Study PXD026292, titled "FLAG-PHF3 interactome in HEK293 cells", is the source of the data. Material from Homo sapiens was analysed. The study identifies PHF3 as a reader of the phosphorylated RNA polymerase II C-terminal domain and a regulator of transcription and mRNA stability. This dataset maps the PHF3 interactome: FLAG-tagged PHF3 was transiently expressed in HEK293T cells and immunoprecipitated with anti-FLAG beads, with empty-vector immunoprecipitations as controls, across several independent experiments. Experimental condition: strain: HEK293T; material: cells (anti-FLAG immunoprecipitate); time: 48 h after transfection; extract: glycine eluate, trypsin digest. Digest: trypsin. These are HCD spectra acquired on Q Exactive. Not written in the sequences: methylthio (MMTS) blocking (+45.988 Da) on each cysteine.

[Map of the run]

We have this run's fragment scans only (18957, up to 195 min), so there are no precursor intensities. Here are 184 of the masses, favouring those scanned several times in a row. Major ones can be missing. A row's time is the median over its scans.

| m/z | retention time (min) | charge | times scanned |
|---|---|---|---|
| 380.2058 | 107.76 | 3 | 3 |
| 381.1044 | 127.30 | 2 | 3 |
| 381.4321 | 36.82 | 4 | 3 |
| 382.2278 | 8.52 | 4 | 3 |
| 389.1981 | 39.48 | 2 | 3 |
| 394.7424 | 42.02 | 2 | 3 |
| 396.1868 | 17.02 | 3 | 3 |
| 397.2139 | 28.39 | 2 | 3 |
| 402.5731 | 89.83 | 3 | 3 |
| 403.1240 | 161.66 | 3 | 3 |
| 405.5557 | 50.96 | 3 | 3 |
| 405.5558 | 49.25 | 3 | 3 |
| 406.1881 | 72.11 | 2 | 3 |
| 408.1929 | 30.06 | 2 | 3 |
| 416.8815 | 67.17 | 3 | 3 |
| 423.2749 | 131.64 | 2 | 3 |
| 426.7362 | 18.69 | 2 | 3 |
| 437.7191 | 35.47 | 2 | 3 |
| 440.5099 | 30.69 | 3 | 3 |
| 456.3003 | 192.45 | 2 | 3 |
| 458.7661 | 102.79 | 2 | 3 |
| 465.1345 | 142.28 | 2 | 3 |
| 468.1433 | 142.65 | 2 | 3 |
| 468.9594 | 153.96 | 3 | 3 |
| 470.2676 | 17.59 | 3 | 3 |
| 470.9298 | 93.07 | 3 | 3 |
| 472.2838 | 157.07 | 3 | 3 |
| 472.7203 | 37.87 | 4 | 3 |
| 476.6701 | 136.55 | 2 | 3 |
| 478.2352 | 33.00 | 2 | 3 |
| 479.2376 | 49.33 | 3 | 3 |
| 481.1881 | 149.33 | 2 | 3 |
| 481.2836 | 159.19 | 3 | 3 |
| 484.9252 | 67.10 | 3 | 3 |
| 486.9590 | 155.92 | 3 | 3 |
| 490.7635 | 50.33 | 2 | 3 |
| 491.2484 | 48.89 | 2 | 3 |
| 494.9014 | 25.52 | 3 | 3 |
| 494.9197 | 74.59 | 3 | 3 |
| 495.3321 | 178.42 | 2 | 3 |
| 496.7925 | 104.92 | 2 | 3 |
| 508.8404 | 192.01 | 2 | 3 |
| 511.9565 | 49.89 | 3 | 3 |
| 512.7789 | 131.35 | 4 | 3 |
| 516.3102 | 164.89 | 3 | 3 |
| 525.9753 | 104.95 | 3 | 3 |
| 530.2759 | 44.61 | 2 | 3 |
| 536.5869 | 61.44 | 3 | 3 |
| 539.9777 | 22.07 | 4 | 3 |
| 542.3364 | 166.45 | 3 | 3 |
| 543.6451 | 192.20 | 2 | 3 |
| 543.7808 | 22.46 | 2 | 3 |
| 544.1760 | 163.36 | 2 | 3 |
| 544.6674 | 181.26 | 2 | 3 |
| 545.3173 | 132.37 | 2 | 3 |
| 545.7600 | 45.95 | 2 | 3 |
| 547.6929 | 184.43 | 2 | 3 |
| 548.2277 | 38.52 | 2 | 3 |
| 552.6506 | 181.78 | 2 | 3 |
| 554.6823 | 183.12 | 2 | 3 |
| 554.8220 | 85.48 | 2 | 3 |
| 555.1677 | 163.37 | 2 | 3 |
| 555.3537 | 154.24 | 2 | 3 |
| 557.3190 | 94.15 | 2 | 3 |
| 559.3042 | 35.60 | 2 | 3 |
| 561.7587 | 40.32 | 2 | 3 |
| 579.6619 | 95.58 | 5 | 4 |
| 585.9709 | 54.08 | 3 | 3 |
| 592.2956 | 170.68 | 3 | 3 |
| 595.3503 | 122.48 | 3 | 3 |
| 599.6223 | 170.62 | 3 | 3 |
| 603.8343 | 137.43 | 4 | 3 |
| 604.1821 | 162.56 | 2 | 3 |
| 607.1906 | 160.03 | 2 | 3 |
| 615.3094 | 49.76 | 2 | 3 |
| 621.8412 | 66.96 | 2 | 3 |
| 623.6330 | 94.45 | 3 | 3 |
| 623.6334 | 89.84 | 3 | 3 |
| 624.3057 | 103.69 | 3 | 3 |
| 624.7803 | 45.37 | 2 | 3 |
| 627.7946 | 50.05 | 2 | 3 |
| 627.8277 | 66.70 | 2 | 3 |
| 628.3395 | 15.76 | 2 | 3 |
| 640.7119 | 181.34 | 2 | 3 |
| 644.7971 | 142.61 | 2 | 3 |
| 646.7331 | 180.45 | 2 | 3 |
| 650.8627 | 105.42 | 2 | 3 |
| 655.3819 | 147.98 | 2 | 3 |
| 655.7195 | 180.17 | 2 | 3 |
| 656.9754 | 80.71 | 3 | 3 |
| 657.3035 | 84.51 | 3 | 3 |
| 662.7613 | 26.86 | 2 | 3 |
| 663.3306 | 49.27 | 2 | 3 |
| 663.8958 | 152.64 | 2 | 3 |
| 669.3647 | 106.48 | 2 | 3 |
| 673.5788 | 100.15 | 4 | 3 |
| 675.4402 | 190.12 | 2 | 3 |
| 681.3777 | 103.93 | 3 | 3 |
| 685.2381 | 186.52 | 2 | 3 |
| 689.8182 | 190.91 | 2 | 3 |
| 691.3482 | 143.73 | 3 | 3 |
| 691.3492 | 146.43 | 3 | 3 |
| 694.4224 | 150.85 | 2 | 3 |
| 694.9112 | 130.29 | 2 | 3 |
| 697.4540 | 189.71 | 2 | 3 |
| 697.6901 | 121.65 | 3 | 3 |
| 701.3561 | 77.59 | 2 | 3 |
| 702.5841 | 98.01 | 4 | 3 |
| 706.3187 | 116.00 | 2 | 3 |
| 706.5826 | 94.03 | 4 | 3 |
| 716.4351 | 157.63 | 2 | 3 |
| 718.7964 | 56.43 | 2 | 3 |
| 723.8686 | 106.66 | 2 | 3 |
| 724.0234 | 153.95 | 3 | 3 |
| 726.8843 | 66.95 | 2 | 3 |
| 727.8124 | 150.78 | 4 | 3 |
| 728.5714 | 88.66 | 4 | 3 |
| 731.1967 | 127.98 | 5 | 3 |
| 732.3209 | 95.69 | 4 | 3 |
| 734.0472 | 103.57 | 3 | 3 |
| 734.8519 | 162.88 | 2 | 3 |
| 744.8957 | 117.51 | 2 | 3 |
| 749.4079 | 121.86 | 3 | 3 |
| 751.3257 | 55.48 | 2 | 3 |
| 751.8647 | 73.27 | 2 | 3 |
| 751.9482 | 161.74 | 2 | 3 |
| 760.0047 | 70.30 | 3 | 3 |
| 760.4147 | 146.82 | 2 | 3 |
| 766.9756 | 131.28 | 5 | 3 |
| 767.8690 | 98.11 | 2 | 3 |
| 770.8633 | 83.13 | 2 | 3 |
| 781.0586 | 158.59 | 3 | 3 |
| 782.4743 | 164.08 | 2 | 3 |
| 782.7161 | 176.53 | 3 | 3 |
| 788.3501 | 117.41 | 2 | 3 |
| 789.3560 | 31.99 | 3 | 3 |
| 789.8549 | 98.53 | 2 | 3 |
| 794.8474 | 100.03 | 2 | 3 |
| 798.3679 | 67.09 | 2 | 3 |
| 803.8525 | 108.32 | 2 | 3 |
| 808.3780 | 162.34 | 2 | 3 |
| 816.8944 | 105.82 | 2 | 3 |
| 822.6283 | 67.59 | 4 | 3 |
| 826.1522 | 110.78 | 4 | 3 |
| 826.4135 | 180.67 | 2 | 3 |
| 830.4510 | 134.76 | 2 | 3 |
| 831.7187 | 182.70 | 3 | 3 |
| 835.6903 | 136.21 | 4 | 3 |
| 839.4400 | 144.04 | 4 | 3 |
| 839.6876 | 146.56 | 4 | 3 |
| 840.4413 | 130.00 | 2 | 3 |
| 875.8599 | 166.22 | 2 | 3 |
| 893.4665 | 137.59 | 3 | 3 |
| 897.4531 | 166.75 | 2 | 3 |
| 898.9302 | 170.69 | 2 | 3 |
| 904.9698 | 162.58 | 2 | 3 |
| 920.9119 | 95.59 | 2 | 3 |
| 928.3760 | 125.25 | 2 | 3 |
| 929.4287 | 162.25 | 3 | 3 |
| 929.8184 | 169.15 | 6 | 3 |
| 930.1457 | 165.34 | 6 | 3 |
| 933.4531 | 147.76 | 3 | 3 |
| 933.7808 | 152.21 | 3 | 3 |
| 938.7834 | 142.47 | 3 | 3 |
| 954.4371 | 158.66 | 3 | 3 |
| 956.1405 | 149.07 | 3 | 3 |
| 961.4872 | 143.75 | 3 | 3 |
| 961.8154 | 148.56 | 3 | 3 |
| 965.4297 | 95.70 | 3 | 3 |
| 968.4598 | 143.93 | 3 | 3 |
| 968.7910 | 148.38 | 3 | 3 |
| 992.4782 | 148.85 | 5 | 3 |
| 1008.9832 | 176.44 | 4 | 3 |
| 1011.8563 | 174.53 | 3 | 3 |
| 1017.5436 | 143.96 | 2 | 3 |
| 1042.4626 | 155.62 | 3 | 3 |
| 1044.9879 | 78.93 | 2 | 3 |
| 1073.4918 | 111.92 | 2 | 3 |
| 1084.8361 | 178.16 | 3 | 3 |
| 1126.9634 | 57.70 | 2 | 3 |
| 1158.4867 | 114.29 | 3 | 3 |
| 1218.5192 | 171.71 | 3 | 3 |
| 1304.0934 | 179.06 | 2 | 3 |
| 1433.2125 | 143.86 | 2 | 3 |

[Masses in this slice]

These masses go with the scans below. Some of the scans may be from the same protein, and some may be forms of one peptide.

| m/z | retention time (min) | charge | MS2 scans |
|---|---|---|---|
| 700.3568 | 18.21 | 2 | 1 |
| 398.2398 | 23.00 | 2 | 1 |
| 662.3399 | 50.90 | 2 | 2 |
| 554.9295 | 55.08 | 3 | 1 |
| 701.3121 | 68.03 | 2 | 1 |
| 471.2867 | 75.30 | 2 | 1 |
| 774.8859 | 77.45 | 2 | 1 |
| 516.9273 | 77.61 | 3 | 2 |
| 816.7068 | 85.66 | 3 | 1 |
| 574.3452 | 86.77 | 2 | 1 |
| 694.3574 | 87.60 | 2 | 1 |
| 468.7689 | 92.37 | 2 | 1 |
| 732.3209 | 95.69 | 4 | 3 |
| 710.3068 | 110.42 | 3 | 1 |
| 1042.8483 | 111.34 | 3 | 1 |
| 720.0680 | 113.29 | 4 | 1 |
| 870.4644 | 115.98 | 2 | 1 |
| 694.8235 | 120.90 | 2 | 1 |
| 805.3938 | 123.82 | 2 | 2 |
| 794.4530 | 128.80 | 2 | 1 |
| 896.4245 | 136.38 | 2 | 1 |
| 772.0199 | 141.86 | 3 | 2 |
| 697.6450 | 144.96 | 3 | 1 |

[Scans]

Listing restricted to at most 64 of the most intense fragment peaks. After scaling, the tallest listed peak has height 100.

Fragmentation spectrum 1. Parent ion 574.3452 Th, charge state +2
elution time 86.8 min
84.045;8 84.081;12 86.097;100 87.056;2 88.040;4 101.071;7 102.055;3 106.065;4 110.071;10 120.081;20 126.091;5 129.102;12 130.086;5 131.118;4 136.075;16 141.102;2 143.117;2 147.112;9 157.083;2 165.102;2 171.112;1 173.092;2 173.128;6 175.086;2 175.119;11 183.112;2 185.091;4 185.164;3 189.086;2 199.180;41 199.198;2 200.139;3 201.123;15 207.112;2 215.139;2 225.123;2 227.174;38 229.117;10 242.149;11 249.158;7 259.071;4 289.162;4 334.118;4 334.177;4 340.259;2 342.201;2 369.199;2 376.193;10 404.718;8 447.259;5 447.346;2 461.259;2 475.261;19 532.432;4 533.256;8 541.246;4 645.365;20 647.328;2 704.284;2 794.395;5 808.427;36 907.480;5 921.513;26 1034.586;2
Peaks accounted for: none
Possible sequences: no confident match

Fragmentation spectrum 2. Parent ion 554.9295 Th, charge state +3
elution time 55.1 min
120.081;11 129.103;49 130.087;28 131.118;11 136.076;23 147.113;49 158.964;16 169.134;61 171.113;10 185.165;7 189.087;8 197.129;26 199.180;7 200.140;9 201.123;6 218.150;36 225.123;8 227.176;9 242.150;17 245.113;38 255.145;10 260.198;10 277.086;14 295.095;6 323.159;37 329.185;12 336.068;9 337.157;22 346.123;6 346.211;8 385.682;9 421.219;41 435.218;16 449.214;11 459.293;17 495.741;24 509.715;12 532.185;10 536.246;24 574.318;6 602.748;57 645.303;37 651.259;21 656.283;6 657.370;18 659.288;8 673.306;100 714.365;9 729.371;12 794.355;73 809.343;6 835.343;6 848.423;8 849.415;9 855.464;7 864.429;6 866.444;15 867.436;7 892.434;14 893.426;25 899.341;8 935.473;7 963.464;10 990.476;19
Peaks accounted for: 129.10 = y1-H2O, 130.09 = y1-NH3, 136.08 = imm(Y), 147.11 = y1, 169.13 = int(PV-CO), 197.13 = int(PV), 200.14 = y2-H2O, 201.12 = y2-NH3, 218.15 = y2, 242.15 = int(LQ), 329.19 = y3-NH3, 336.07 = int(CAD), 337.16 = b5++, 346.12 = int(PVC), 346.21 = y3, 385.68 = b6++, 421.22 = a3, 435.22 = b7++, 449.21 = b3, 459.29 = y4, 495.74 = y9++, 509.72 = b8++, 536.25 = b4, 574.32 = y5, 602.75 = b10++, 656.28 = b5-NH3, 659.29 = b11++, 673.31 = b5, 794.36 = y7, 893.43 = y8, 990.48 = y9
Possible sequences:
* RYESHPVCADLQAK (99%)

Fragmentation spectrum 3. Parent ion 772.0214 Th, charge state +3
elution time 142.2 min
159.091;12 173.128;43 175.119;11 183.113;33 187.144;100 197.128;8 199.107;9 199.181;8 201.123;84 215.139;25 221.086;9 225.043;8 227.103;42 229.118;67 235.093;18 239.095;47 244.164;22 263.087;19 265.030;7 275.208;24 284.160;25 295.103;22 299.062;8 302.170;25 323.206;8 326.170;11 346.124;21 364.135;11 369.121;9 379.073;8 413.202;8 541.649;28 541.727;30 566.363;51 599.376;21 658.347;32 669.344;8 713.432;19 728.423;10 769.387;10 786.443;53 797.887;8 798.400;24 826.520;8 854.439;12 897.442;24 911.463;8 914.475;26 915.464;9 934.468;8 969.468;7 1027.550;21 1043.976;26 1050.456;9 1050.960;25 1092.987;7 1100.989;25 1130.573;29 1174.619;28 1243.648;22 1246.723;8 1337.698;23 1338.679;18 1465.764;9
Peaks accounted for: 201.12 = a2, 229.12 = b2, 275.21 = y2, 379.07 = int(CDN), 658.35 = y7, 669.34 = y12++, 769.39 = y8-NH3, 797.89 = y14++, 854.44 = y15++, 897.44 = y9-NH3, 911.46 = y16++, 914.48 = y9, 1027.55 = y10, 1100.99 = y19++, 1174.62 = y11, 1337.70 = y12, 1465.76 = y13
Possible sequences:
* IDCDNLEQYFIQQGGGPDKK (99%)

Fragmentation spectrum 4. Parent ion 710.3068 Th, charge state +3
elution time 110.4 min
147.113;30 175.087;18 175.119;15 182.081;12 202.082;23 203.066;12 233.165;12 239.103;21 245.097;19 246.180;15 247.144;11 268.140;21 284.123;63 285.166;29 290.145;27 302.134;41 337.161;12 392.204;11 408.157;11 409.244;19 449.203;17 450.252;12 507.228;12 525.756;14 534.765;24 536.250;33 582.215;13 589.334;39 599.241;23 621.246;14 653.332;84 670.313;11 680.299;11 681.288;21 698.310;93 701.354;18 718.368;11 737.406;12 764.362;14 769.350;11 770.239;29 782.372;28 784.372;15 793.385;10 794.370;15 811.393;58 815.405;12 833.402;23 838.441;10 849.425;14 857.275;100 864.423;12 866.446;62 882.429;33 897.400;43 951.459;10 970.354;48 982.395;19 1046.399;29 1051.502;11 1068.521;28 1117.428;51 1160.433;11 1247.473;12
Peaks accounted for: 147.11 = y1, 246.18 = y2, 337.16 = b3, 408.16 = int(PM(ox)Y), 409.24 = y3, 449.20 = y7++, 507.23 = int(PM(ox)YV), 582.22 = b5-NH3, 589.33 = y5-CH4SO, 599.24 = b5, 653.33 = y5, 670.31 = a6, 680.30 = b6-H2O, 681.29 = b6-NH3, 698.31 = b6, 764.36 = y6-H2O, 782.37 = y6, 793.39 = b7-H2O, 794.37 = b7-NH3, 811.39 = b7, 833.40 = y7-CH4SO, 864.42 = b8-H2O, 882.43 = b8, 897.40 = y7, 951.46 = b9-H2O, 982.40 = y8-CH4SO, 1046.40 = y8, 1160.43 = y9, 1247.47 = y10
Possible sequences:
* QAHLCVLASNCDEPM(ox)YVK (99%)

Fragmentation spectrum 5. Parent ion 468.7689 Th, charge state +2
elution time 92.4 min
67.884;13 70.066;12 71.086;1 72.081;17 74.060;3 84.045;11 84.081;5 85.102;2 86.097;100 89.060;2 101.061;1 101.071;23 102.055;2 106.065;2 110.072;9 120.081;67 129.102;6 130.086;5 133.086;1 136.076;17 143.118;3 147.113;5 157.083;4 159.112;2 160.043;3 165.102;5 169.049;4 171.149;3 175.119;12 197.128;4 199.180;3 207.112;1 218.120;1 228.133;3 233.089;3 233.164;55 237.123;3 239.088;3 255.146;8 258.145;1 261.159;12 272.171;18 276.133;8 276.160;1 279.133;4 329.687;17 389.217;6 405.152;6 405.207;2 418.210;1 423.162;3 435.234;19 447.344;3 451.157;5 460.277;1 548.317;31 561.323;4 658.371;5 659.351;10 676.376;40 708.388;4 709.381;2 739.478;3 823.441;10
Peaks accounted for: 70.07 = imm(P), 84.05 = imm(Q-NH3), 86.10 = imm(L/I), 101.07 = imm(Q), 120.08 = imm(F), 136.08 = imm(Y), 175.12 = y1, 233.16 = a2, 255.15 = y2-NH3, 261.16 = b2, 272.17 = y2, 276.13 = int(FQ), 389.22 = b3, 418.21 = y3-NH3, 435.23 = y3, 548.32 = y4, 659.35 = y5-NH3, 676.38 = y5, 823.44 = y6
Possible sequences:
* LFQLYPR (99%)

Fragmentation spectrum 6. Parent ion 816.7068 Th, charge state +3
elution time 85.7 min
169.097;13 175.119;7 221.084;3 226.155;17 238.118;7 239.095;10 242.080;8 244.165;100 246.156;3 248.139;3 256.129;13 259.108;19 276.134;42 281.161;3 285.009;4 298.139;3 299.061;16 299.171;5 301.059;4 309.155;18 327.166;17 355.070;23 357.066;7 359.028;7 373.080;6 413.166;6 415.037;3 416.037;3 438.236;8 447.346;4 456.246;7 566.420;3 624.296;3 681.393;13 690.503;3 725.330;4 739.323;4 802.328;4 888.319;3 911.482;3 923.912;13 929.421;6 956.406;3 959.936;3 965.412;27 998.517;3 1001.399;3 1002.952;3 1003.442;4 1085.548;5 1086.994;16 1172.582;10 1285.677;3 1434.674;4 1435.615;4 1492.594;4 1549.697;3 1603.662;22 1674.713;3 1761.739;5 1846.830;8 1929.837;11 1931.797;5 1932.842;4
Peaks accounted for: 169.10 = int(PA), 226.16 = y2-H2O, 238.12 = int(PAS-H2O), 244.17 = y2, 248.14 = a2, 256.13 = int(PAS), 259.11 = b2-NH3, 276.13 = b2, 298.14 = int(PAE), 327.17 = int(PASA), 413.17 = int(PAED), 438.24 = y4-H2O, 456.25 = y4, 681.39 = y6, 911.48 = y8, 923.91 = y17++, 998.52 = y9, 1002.95 = y19++, 1085.55 = y10, 1086.99 = y21++, 1172.58 = y11, 1285.68 = y12, 1434.67 = y13, 1549.70 = y14, 1846.83 = y17
Possible sequences:
* FQPASAPAEDCISSSTEPKPDPK (99%)

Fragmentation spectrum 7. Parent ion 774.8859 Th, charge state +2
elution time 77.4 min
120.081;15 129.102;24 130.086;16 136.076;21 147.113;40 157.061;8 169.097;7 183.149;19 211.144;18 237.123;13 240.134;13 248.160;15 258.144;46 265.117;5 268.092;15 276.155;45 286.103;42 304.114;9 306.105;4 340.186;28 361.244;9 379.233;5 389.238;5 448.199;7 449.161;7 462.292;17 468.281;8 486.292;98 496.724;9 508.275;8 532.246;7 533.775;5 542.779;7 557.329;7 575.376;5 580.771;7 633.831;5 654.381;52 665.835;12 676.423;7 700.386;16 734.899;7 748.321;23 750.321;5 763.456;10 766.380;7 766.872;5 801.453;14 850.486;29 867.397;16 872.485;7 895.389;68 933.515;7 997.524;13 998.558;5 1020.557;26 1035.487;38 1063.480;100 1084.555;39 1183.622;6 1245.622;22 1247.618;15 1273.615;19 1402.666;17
Peaks accounted for: 120.08 = imm(F), 129.10 = y1-H2O, 130.09 = y1-NH3, 147.11 = y1, 169.10 = int(PA), 183.15 = int(PI-CO), 211.14 = int(PI), 258.14 = y2-H2O, 276.16 = y2, 306.11 = b2, 340.19 = int(PIE), 379.23 = int(PAPI), 389.24 = y3, 448.20 = b8++, 468.28 = y4-H2O, 486.29 = y4, 496.72 = b9++, 508.28 = int(PAPIE), 532.25 = b10++, 557.33 = y5, 580.77 = b11++, 654.38 = y6, 700.39 = y13++, 748.32 = b7, 766.38 = precursor-NH3++, 801.45 = y7, 867.40 = a8, 872.49 = y8, 895.39 = b8, 1035.49 = a10, 1063.48 = b10, 1245.62 = a12, 1273.62 = b12, 1402.67 = b13
Possible sequences:
* CRVNSAAFPAPIEK (99%)
Likely also present: DSTYSM(ox)SSTLTLTK/2 at m/z 775.86, with 248.16 = y2, 304.11 = b3, 361.24 = y3, 462.29 = y4, 575.38 = y5, 676.42 = y6, 763.46 = y7, 850.49 = y8, 997.52 = y9, 1084.56 = y10, 1247.62 = y11

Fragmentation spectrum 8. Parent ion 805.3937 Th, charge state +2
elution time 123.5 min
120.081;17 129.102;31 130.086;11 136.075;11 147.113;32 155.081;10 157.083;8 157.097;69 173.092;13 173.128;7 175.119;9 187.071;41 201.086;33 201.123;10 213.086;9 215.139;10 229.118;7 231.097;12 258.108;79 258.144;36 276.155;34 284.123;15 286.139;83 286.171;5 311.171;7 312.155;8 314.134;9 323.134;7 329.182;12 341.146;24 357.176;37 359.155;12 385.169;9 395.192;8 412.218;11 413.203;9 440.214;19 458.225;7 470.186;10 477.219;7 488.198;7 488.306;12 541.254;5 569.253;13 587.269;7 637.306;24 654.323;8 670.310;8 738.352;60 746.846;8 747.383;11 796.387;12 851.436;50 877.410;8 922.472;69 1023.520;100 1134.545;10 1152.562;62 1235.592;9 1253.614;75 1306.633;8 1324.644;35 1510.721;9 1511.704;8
Peaks accounted for: 129.10 = a2, 130.09 = y1-NH3, 147.11 = y1, 155.08 = int(AT-H2O), 157.10 = b2, 173.09 = int(AT), 187.07 = int(GE), 201.09 = int(EA), 201.12 = int(VE-CO), 213.09 = int(TE-H2O), 215.14 = int(LT), 229.12 = int(VE), 231.10 = int(TE), 258.11 = int(GEA), 258.14 = a3, 276.16 = y2, 286.14 = b3, 329.18 = a4, 357.18 = b4, 359.16 = int(GEAT), 440.21 = b5-H2O, 458.23 = b5, 477.22 = int(LTCL), 488.31 = y4, 569.25 = b6-H2O, 587.27 = b6, 637.31 = y5, 670.31 = b7-H2O, 738.35 = y6, 796.39 = precursor-H2O++, 851.44 = y7, 922.47 = y8, 1023.52 = y9, 1134.55 = y10-H2O, 1152.56 = y10, 1235.59 = y11-H2O, 1253.61 = y11, 1306.63 = y12-H2O, 1324.64 = y12, 1510.72 = y14
Possible sequences:
* VGEATETALTCLVEK (99%)

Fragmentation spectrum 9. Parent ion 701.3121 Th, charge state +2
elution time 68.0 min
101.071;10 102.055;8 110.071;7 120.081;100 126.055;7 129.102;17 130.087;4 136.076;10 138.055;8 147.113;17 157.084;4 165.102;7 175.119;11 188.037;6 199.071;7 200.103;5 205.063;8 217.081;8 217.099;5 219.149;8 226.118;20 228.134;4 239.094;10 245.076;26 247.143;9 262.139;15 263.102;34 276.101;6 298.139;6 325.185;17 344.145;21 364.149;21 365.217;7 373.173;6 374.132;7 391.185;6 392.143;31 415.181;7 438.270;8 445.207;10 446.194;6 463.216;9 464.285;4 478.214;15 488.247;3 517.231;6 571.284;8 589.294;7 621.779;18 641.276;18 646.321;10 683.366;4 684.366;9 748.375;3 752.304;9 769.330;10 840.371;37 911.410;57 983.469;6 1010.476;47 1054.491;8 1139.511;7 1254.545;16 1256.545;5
Peaks accounted for: 101.07 = imm(Q), 102.06 = imm(E), 120.08 = imm(F), 129.10 = y1-H2O, 130.09 = y1-NH3, 136.08 = imm(Y), 147.11 = y1, 199.07 = int(SE-H2O), 200.10 = int(AQ), 217.08 = int(SE), 245.08 = int(N(deam)E), 262.14 = y2, 263.10 = b2, 344.15 = int(N(deam)EV), 364.15 = a3, 373.17 = y3-H2O, 374.13 = b3-H2O, 391.19 = y3, 392.14 = b3, 415.18 = int(N(deam)EVA), 478.21 = y4, 641.28 = y5, 752.30 = y6-NH3, 769.33 = y6, 840.37 = y7, 911.41 = y8, 1010.48 = y9, 1139.51 = y10, 1254.55 = y11
Possible sequences:
* FN(deam)EVAAQYSEDK (99%)

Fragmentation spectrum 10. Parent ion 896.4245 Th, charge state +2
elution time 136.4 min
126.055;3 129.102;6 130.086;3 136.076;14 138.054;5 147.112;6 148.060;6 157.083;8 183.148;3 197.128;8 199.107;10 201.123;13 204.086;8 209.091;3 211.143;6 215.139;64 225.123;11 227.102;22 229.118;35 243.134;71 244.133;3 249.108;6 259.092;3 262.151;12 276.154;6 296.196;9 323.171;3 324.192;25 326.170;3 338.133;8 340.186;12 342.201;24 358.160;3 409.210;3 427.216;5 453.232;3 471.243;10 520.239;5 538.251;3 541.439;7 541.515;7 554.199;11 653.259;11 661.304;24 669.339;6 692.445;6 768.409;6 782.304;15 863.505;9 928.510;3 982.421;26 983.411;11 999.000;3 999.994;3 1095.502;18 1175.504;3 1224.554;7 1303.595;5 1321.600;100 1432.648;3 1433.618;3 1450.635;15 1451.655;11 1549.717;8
Peaks accounted for: 129.10 = y1-H2O, 130.09 = y1-NH3, 147.11 = y1, 199.11 = int(EP-CO), 201.12 = int(LS), 209.09 = int(EP-H2O), 215.14 = a2, 225.12 = b2-H2O, 227.10 = int(EP), 229.12 = int(VE), 243.13 = b2, 259.09 = int(EE), 276.15 = y2, 324.19 = b3-H2O, 326.17 = int(VEP), 340.19 = int(PEL), 342.20 = b3, 427.22 = int(PELS), 453.23 = b4-H2O, 471.24 = b4, 554.20 = y4, 653.26 = y5, 661.30 = y11++, 669.34 = int(PELSIE), 782.30 = y6, 982.42 = y8, 1095.50 = y9, 1224.55 = y10, 1303.60 = y11-H2O, 1321.60 = y11, 1432.65 = y12-H2O, 1433.62 = y12-NH3, 1450.64 = y12, 1549.72 = y13
Possible sequences:
* EIVEPELSIEVCEEK (99%)

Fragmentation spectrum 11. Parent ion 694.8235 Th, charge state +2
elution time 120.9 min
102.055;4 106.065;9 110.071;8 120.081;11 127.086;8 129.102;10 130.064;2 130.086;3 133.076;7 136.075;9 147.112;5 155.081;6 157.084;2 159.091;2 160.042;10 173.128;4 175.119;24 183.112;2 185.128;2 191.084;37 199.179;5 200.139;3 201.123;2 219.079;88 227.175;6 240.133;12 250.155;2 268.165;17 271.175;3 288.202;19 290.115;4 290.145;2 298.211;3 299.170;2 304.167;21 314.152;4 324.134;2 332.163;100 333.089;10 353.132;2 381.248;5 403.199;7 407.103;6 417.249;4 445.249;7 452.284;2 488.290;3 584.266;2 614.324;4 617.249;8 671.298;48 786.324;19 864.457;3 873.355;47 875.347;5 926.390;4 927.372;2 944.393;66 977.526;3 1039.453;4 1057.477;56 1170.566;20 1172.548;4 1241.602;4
Peaks accounted for: 120.08 = imm(F), 155.08 = b2-CH4SO, 175.12 = y1, 185.13 = int(AL), 191.08 = a2, 199.18 = int(LL-CO), 219.08 = b2, 227.18 = int(LL), 268.17 = b3-CH4SO, 271.18 = y2-NH3, 288.20 = y2, 298.21 = int(ALL), 304.17 = a3, 314.15 = b3-H2O, 332.16 = b3, 381.25 = b4-CH4SO, 417.25 = a4, 445.25 = b4, 452.28 = b5-CH4SO, 584.27 = y4, 671.30 = y5, 786.32 = y6, 873.36 = y7, 926.39 = y8-H2O, 927.37 = y8-NH3, 944.39 = y8, 1057.48 = y9, 1170.57 = y10, 1241.60 = y11
Possible sequences:
* M(ox)ALLASN(deam)SCFIR (99%)

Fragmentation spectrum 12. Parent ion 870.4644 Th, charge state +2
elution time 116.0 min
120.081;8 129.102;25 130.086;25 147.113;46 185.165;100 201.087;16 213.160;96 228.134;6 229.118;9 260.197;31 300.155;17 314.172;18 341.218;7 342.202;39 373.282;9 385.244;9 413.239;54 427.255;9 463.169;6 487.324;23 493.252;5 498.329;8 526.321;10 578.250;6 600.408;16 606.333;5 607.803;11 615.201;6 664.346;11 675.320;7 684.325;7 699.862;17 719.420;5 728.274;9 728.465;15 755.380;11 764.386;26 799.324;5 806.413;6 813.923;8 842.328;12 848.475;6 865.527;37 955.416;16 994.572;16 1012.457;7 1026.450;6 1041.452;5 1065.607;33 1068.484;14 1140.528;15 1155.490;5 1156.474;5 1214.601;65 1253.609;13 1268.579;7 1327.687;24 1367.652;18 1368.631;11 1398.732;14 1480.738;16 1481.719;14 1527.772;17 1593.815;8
Peaks accounted for: 129.10 = y1-H2O, 130.09 = y1-NH3, 147.11 = y1, 185.17 = a2, 201.09 = int(EA), 213.16 = b2, 228.13 = int(IN), 229.12 = int(VE), 260.20 = y2, 300.16 = int(VEA), 314.17 = int(EAL), 341.22 = int(INL), 342.20 = b3, 373.28 = y3, 385.24 = a4, 413.24 = b4, 463.17 = int(EALC), 487.32 = y4, 493.25 = int(HQIN), 498.33 = a5, 526.32 = b5, 600.41 = y5, 607.80 = y10++, 664.35 = y11++, 675.32 = b6, 684.33 = b12++, 699.86 = y12++, 728.47 = y6, 755.38 = y13-H2O++, 764.39 = y13++, 813.92 = y14++, 865.53 = y7, 994.57 = y8, 1012.46 = b9, 1065.61 = y9, 1140.53 = b10, 1214.60 = y10, 1253.61 = b11, 1327.69 = y11, 1367.65 = b12, 1398.73 = y12, 1480.74 = b13, 1527.77 = y13, 1593.82 = b14
Possible sequences:
* LVEALCAEHQINLIK (99%)

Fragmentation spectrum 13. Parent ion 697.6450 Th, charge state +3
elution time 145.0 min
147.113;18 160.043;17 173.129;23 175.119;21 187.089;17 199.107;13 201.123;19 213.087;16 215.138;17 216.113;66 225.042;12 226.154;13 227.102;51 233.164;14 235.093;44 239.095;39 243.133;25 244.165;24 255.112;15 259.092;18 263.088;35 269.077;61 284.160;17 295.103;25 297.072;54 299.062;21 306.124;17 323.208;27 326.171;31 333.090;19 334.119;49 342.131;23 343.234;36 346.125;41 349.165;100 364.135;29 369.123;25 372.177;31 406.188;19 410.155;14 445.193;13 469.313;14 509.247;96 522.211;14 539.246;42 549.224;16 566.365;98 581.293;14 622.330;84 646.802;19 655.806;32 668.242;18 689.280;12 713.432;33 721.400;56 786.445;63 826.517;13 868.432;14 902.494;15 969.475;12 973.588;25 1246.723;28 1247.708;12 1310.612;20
Peaks accounted for: 175.12 = y1, 269.08 = a2, 297.07 = b2, 326.17 = int(IPD), 342.13 = int(PDE), 346.13 = int(DET), 372.18 = int(IEE), 410.16 = b3, 509.25 = y4, 622.33 = y5, 646.80 = y11-H2O++, 655.81 = y11++, 668.24 = b5, 689.28 = int(PDETM(ox)V), 721.40 = y6, 868.43 = y7, 969.48 = y8, 1310.61 = y11
Possible sequences:
* CFIEEIPDETM(ox)VIGNYR (99%)

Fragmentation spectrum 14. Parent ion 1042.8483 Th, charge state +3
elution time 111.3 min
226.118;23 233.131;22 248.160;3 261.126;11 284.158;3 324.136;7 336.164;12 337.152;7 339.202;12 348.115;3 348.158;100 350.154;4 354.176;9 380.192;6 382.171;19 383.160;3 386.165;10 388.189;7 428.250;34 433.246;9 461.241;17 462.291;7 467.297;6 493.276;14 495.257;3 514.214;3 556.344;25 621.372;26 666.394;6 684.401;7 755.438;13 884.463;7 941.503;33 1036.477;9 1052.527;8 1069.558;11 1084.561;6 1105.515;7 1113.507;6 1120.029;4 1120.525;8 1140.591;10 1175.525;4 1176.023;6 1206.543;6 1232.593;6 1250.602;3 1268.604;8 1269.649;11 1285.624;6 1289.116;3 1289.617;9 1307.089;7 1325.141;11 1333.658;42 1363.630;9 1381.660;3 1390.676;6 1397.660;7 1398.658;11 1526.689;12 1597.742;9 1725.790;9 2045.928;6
Peaks accounted for: 226.12 = int(PQ), 233.13 = int(M(ox)I-CO), 261.13 = int(M(ox)I), 284.16 = b3-CH4SO, 339.20 = int(PQL), 348.16 = b3, 380.19 = int(PGPQ), 386.17 = int(EAQG), 428.25 = y4, 433.25 = a4, 461.24 = b4, 467.30 = int(PQLK), 493.28 = int(PGPQL), 556.34 = y5, 621.37 = int(PGPQLK), 684.40 = y6, 755.44 = y7, 941.50 = y9, 1052.53 = y10-NH3, 1069.56 = y10, 1113.51 = b20-NH3++, 1140.59 = y11, 1269.65 = y12, 1325.14 = y24-NH3++, 1333.66 = y24++, 1381.66 = y13-NH3, 1398.66 = b25++, 2045.93 = y18
Possible sequences:
* TVM(ox)IPGPQLKPEEEYEEAQGEAQKPQLA (90%)

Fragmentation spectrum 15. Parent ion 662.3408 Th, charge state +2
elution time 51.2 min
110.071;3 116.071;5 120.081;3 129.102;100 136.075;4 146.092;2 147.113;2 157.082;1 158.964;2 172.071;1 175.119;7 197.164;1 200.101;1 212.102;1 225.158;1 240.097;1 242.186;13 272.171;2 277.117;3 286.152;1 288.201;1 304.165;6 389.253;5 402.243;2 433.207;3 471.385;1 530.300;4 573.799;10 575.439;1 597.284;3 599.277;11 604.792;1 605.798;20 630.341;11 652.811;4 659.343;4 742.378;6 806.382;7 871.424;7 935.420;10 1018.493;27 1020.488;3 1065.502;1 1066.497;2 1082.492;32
Peaks accounted for: 120.08 = imm(F), 175.12 = y1, 225.16 = b2-NH3, 242.19 = b2, 288.20 = y2, 389.25 = b3, 402.24 = y3, 530.30 = y4, 573.80 = y9-CH4SO++, 597.28 = y9-NH3++, 605.80 = y9++, 630.34 = precursor-CH4SO++, 659.34 = y5, 742.38 = y6-CH4SO, 806.38 = y6, 871.42 = y7-CH4SO, 935.42 = y7, 1018.49 = y8-CH4SO, 1082.49 = y8
Possible sequences:
* IKFEM(ox)EQNLR (99%)

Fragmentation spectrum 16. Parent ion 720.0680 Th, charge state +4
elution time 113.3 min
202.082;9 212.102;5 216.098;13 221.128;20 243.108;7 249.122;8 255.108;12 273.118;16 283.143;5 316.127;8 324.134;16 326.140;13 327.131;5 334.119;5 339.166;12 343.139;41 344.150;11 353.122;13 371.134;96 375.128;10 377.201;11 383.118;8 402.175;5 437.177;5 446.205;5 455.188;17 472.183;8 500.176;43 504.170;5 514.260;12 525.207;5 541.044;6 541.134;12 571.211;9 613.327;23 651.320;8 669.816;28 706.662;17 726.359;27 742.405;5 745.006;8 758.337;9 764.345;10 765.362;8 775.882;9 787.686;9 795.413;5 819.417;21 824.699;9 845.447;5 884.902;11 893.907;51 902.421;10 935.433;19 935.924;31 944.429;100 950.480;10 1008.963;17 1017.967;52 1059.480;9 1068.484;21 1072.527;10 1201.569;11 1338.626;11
Peaks accounted for: none
Possible sequences: no confident match

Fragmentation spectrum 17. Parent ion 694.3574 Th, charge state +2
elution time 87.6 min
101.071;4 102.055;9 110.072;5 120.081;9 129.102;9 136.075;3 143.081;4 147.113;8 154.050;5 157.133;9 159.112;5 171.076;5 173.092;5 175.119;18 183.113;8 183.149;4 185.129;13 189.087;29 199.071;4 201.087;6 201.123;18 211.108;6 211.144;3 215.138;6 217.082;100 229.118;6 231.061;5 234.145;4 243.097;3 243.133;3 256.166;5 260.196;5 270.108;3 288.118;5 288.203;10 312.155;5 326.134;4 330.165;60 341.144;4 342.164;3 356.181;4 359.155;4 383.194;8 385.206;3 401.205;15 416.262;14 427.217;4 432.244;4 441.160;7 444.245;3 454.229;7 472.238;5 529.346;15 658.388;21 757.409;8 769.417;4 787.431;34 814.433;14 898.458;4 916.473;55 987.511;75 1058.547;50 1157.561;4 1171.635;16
Peaks accounted for: 101.07 = imm(Q), 102.06 = imm(E), 143.08 = int(AA), 157.13 = int(LA-CO), 173.09 = int(AE-CO), 175.12 = y1, 185.13 = int(LA), 189.09 = a2, 199.07 = b2-H2O, 201.09 = int(AE), 215.14 = int(EL-CO), 217.08 = b2, 243.13 = int(EL), 256.17 = int(LAA), 288.20 = y2, 312.16 = b3-H2O, 330.17 = b3, 383.19 = b4-H2O, 385.21 = int(ELAA), 401.21 = b4, 416.26 = y3, 444.25 = a5, 454.23 = b5-H2O, 472.24 = b5, 529.35 = y4, 658.39 = y5, 769.42 = y6-H2O, 787.43 = y6, 898.46 = y7-H2O, 916.47 = y7, 987.51 = y8, 1058.55 = y9, 1171.64 = y10
Possible sequences:
* SELAAEEEIQLR (99%)

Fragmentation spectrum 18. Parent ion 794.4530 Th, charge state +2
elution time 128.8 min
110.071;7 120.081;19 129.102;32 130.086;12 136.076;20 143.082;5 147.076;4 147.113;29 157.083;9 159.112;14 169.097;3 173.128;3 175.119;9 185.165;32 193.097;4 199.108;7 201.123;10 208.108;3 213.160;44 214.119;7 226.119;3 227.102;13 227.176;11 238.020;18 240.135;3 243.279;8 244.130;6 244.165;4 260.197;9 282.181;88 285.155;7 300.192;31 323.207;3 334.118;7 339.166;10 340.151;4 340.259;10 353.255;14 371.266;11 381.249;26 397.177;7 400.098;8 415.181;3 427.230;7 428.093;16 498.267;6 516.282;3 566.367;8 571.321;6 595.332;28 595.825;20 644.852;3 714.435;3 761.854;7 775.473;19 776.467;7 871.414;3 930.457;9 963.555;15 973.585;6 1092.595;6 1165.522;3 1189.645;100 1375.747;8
Peaks accounted for: 120.08 = imm(F), 129.10 = y1-H2O, 130.09 = y1-NH3, 147.11 = y1, 173.13 = int(LS-CO), 185.17 = a2, 199.11 = int(TP), 201.12 = int(LS), 213.16 = b2, 227.10 = int(PE), 260.20 = y2, 282.18 = b3-H2O, 300.19 = b3, 381.25 = b4-H2O, 415.18 = int(PEST), 516.28 = int(PFTAV), 595.33 = y11++, 775.47 = y7, 963.56 = y9, 1092.60 = y10, 1189.65 = y11, 1375.75 = y13
Possible sequences:
* VLSVPESTPFTAVLK (99%)

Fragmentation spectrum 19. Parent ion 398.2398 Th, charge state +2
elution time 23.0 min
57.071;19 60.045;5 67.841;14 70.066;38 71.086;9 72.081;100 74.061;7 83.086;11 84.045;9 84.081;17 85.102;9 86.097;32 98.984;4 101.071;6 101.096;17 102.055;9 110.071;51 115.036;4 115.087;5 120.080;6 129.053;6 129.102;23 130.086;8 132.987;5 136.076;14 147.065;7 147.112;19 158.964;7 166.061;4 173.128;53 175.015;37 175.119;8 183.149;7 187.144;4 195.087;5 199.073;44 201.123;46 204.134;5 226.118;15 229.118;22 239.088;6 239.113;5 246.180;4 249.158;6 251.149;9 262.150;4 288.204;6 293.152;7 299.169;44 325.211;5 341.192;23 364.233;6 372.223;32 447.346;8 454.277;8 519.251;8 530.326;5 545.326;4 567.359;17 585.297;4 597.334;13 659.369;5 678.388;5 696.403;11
Peaks accounted for: 72.08 = imm(V), 84.05 = imm(E-H2O), 84.08 = imm(K-NH3), 86.10 = imm(L/I), 102.06 = imm(E), 110.07 = imm(H), 129.10 = y1-H2O, 130.09 = y1-NH3, 147.11 = y1, 201.12 = a2, 204.13 = y2, 229.12 = b2, 341.19 = y3, 364.23 = int(LIH), 454.28 = y4, 567.36 = y5, 678.39 = y6-H2O, 696.40 = y6
Possible sequences:
* VELIHGK (99%)

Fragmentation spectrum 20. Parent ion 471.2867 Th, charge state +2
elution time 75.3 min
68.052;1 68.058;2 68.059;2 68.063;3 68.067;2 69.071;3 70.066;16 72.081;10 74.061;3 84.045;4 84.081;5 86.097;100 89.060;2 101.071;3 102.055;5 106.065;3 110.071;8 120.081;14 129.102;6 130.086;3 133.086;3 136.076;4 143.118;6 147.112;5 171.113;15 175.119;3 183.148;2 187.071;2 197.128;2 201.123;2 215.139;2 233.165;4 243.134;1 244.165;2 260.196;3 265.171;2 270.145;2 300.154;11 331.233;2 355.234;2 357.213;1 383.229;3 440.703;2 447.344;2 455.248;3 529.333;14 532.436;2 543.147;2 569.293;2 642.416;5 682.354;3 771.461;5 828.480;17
Peaks accounted for: 70.07 = imm(P), 74.06 = imm(T), 84.05 = imm(E-H2O), 84.08 = imm(K-NH3), 86.10 = imm(L/I), 102.06 = imm(E), 129.10 = y1-H2O, 130.09 = y1-NH3, 143.12 = a2, 147.11 = y1, 171.11 = b2, 187.07 = int(GE), 215.14 = int(EL-CO), 243.13 = int(EL), 260.20 = y2, 265.17 = y5++, 270.15 = int(PTA), 300.15 = b3, 331.23 = y3, 383.23 = int(LPTA), 529.33 = y5, 642.42 = y6, 771.46 = y7, 828.48 = y8
Possible sequences:
* IGELPTALK (99%)

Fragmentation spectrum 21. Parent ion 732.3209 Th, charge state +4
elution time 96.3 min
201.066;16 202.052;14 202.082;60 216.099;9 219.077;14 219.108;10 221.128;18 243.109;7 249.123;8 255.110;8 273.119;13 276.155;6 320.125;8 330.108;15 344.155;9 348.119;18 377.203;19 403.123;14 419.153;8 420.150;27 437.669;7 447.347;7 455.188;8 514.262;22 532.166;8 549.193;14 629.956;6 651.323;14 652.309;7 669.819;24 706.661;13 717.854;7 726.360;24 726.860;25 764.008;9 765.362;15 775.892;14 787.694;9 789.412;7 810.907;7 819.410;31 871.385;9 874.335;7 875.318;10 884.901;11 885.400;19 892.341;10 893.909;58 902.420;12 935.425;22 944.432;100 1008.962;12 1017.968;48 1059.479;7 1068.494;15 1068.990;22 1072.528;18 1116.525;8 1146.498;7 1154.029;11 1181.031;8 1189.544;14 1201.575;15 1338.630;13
Peaks accounted for: 202.08 = b2, 216.10 = int(NT), 243.11 = int(AGN), 249.12 = y4-NH3++, 255.11 = int(GNT-H2O), 273.12 = int(GNT), 276.16 = y2, 320.13 = int(W(diox)E-CO), 330.11 = int(W(diox)E-H2O), 344.16 = int(AGNT), 348.12 = int(W(diox)E), 377.20 = y3, 403.12 = b3-NH3, 419.15 = int(W(diox)EA), 420.15 = b3, 514.26 = y4, 532.17 = b4-NH3, 549.19 = b4, 629.96 = y16+++, 651.32 = y5, 669.82 = y11++, 717.85 = y12-NH3++, 726.36 = y12++, 726.86 = y12++ isotope, 765.36 = y6, 775.89 = y13++, 819.41 = y14++, 874.34 = b8-H2O, 875.32 = b8-NH3, 884.90 = y15-H2O++, 885.40 = y7-NH3, 892.34 = b8, 893.91 = y15++, 902.42 = y7, 935.43 = y16-H2O++, 944.43 = y16++, 1008.96 = y17-H2O++, 1017.97 = y17++, 1059.48 = y18-H2O++, 1068.49 = y18++, 1068.99 = y18++ isotope, 1072.53 = y9, 1154.03 = y20++, 1181.03 = y21-NH3++, 1189.54 = y21++, 1201.58 = y10, 1338.63 = y11
Possible sequences:
* SNW(diox)EAGNTFTCSVLHEGLHNHHTEK (90%)

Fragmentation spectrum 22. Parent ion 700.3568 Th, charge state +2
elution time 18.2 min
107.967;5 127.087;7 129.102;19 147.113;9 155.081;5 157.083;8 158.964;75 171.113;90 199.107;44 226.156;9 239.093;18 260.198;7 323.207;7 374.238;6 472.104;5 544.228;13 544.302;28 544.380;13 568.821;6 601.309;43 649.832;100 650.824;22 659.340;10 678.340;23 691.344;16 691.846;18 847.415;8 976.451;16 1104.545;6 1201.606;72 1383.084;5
Peaks accounted for: 129.10 = y1-H2O, 147.11 = y1, 171.11 = a2, 199.11 = b2, 226.16 = int(PK), 260.20 = y2, 323.21 = int(PPK), 374.24 = y3, 601.31 = y10++, 649.83 = y11++, 691.34 = precursor-H2O++, 691.85 = precursor-NH3++, 847.42 = y7, 976.45 = y8, 1104.55 = y9, 1201.61 = y10
Possible sequences:
* TPPKEEQSENLK (99%)

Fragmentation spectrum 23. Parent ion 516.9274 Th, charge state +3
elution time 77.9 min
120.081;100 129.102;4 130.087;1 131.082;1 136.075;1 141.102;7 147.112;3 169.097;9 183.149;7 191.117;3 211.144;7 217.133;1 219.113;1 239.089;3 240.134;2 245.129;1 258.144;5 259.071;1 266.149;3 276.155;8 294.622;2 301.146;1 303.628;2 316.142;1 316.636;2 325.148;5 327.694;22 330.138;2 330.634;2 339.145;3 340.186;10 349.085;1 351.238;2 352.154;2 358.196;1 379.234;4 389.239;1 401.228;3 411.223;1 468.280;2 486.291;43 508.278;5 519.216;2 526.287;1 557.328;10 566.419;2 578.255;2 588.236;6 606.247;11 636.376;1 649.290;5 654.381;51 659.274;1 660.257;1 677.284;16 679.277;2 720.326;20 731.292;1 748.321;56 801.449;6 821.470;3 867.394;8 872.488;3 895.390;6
Same neutral mass as scan 7, at another charge and at about the same time. Shared peaks include that scan's y1, y2, y3, y4, y5, y6, y7 and y8.
Peaks accounted for: 120.08 = imm(F), 129.10 = y1-H2O, 130.09 = y1-NH3, 141.10 = int(PA-CO), 147.11 = y1, 169.10 = int(PA), 183.15 = int(PI-CO), 191.12 = int(AF-CO), 211.14 = int(PI), 217.13 = int(FP-CO), 219.11 = int(AF), 245.13 = int(FP), 258.14 = y2-H2O, 266.15 = int(PAP), 276.16 = y2, 294.62 = b5-H2O++, 303.63 = b5++, 327.69 = y6++, 330.14 = b6-H2O++, 330.63 = b6-NH3++, 339.15 = b6++, 340.19 = int(PIE), 379.23 = int(PAPI), 389.24 = y3, 401.23 = y7++, 411.22 = int(APIE), 468.28 = y4-H2O, 486.29 = y4, 508.28 = int(PAPIE), 519.22 = b4, 557.33 = y5, 578.26 = a5, 588.24 = b5-H2O, 606.25 = b5, 636.38 = y6-H2O, 649.29 = a6, 654.38 = y6, 659.27 = b6-H2O, 660.26 = b6-NH3, 677.28 = b6, 720.33 = a7, 731.29 = b7-NH3, 748.32 = b7, 801.45 = y7, 867.39 = a8, 872.49 = y8, 895.39 = b8
Possible sequences:
* CRVNSAAFPAPIEK (99%)

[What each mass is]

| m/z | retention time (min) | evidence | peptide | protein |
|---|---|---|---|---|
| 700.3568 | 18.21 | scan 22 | TPPKEEQSENLK | ODR4 |
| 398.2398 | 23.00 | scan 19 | VELIHGK | CKAP5 |
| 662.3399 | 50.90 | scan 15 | IKFEM(ox)EQNLR | KRT9 (or a close relative), a contaminant |
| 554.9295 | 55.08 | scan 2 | RYESHPVCADLQAK | CHCHD3 |
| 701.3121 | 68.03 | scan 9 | FN(deam)EVAAQYSEDK | PIN4 |
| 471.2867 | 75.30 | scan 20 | IGELPTALK | CKAP5 |
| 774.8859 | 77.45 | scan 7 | CRVNSAAFPAPIEK | - |
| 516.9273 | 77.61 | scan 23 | CRVNSAAFPAPIEK | - |
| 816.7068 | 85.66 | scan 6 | FQPASAPAEDCISSSTEPKPDPK | CKAP5 |
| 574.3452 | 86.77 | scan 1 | unknown | - |
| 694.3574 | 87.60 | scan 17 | SELAAEEEIQLR | ZBTB24 |
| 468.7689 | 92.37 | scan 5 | LFQLYPR | MRPL41 |
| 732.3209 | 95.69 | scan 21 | SNW(diox)EAGNTFTCSVLHEGLHNHHTEK | - |
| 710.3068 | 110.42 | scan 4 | QAHLCVLASNCDEPM(ox)YVK | RPS12 |
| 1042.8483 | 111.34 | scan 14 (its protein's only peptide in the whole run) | TVM(ox)IPGPQLKPEEEYEEAQGEAQKPQLA | MRPL45 (rests on one peptide) |
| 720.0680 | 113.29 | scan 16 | unknown | - |
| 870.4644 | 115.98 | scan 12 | LVEALCAEHQINLIK | RPS12 |
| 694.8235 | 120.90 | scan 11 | M(ox)ALLASN(deam)SCFIR | FRG1 |
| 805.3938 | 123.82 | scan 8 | VGEATETALTCLVEK | ATP2A2 (or a close relative) |
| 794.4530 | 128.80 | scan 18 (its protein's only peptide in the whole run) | VLSVPESTPFTAVLK | UFM1 (rests on one peptide) |
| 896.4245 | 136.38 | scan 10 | EIVEPELSIEVCEEK | CKAP5 |
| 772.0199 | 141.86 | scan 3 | IDCDNLEQYFIQQGGGPDKK | DDX1 |
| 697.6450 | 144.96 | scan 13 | CFIEEIPDETM(ox)VIGNYR | TMED9 (or a close relative) |

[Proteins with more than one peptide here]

- Scans 4 and 12: 2 peptides of Small ribosomal subunit protein eS12 (RPS12, P25398). These scans cover residues 46-78 of its 132 residues.
- Scans 6, 10, 19 and 20: 4 peptides of Cytoskeleton-associated protein 5 (CKAP5, Q14008). These scans cover residues 497-503, 581-595, 898-906 and 1103-1125 of its 2032 residues.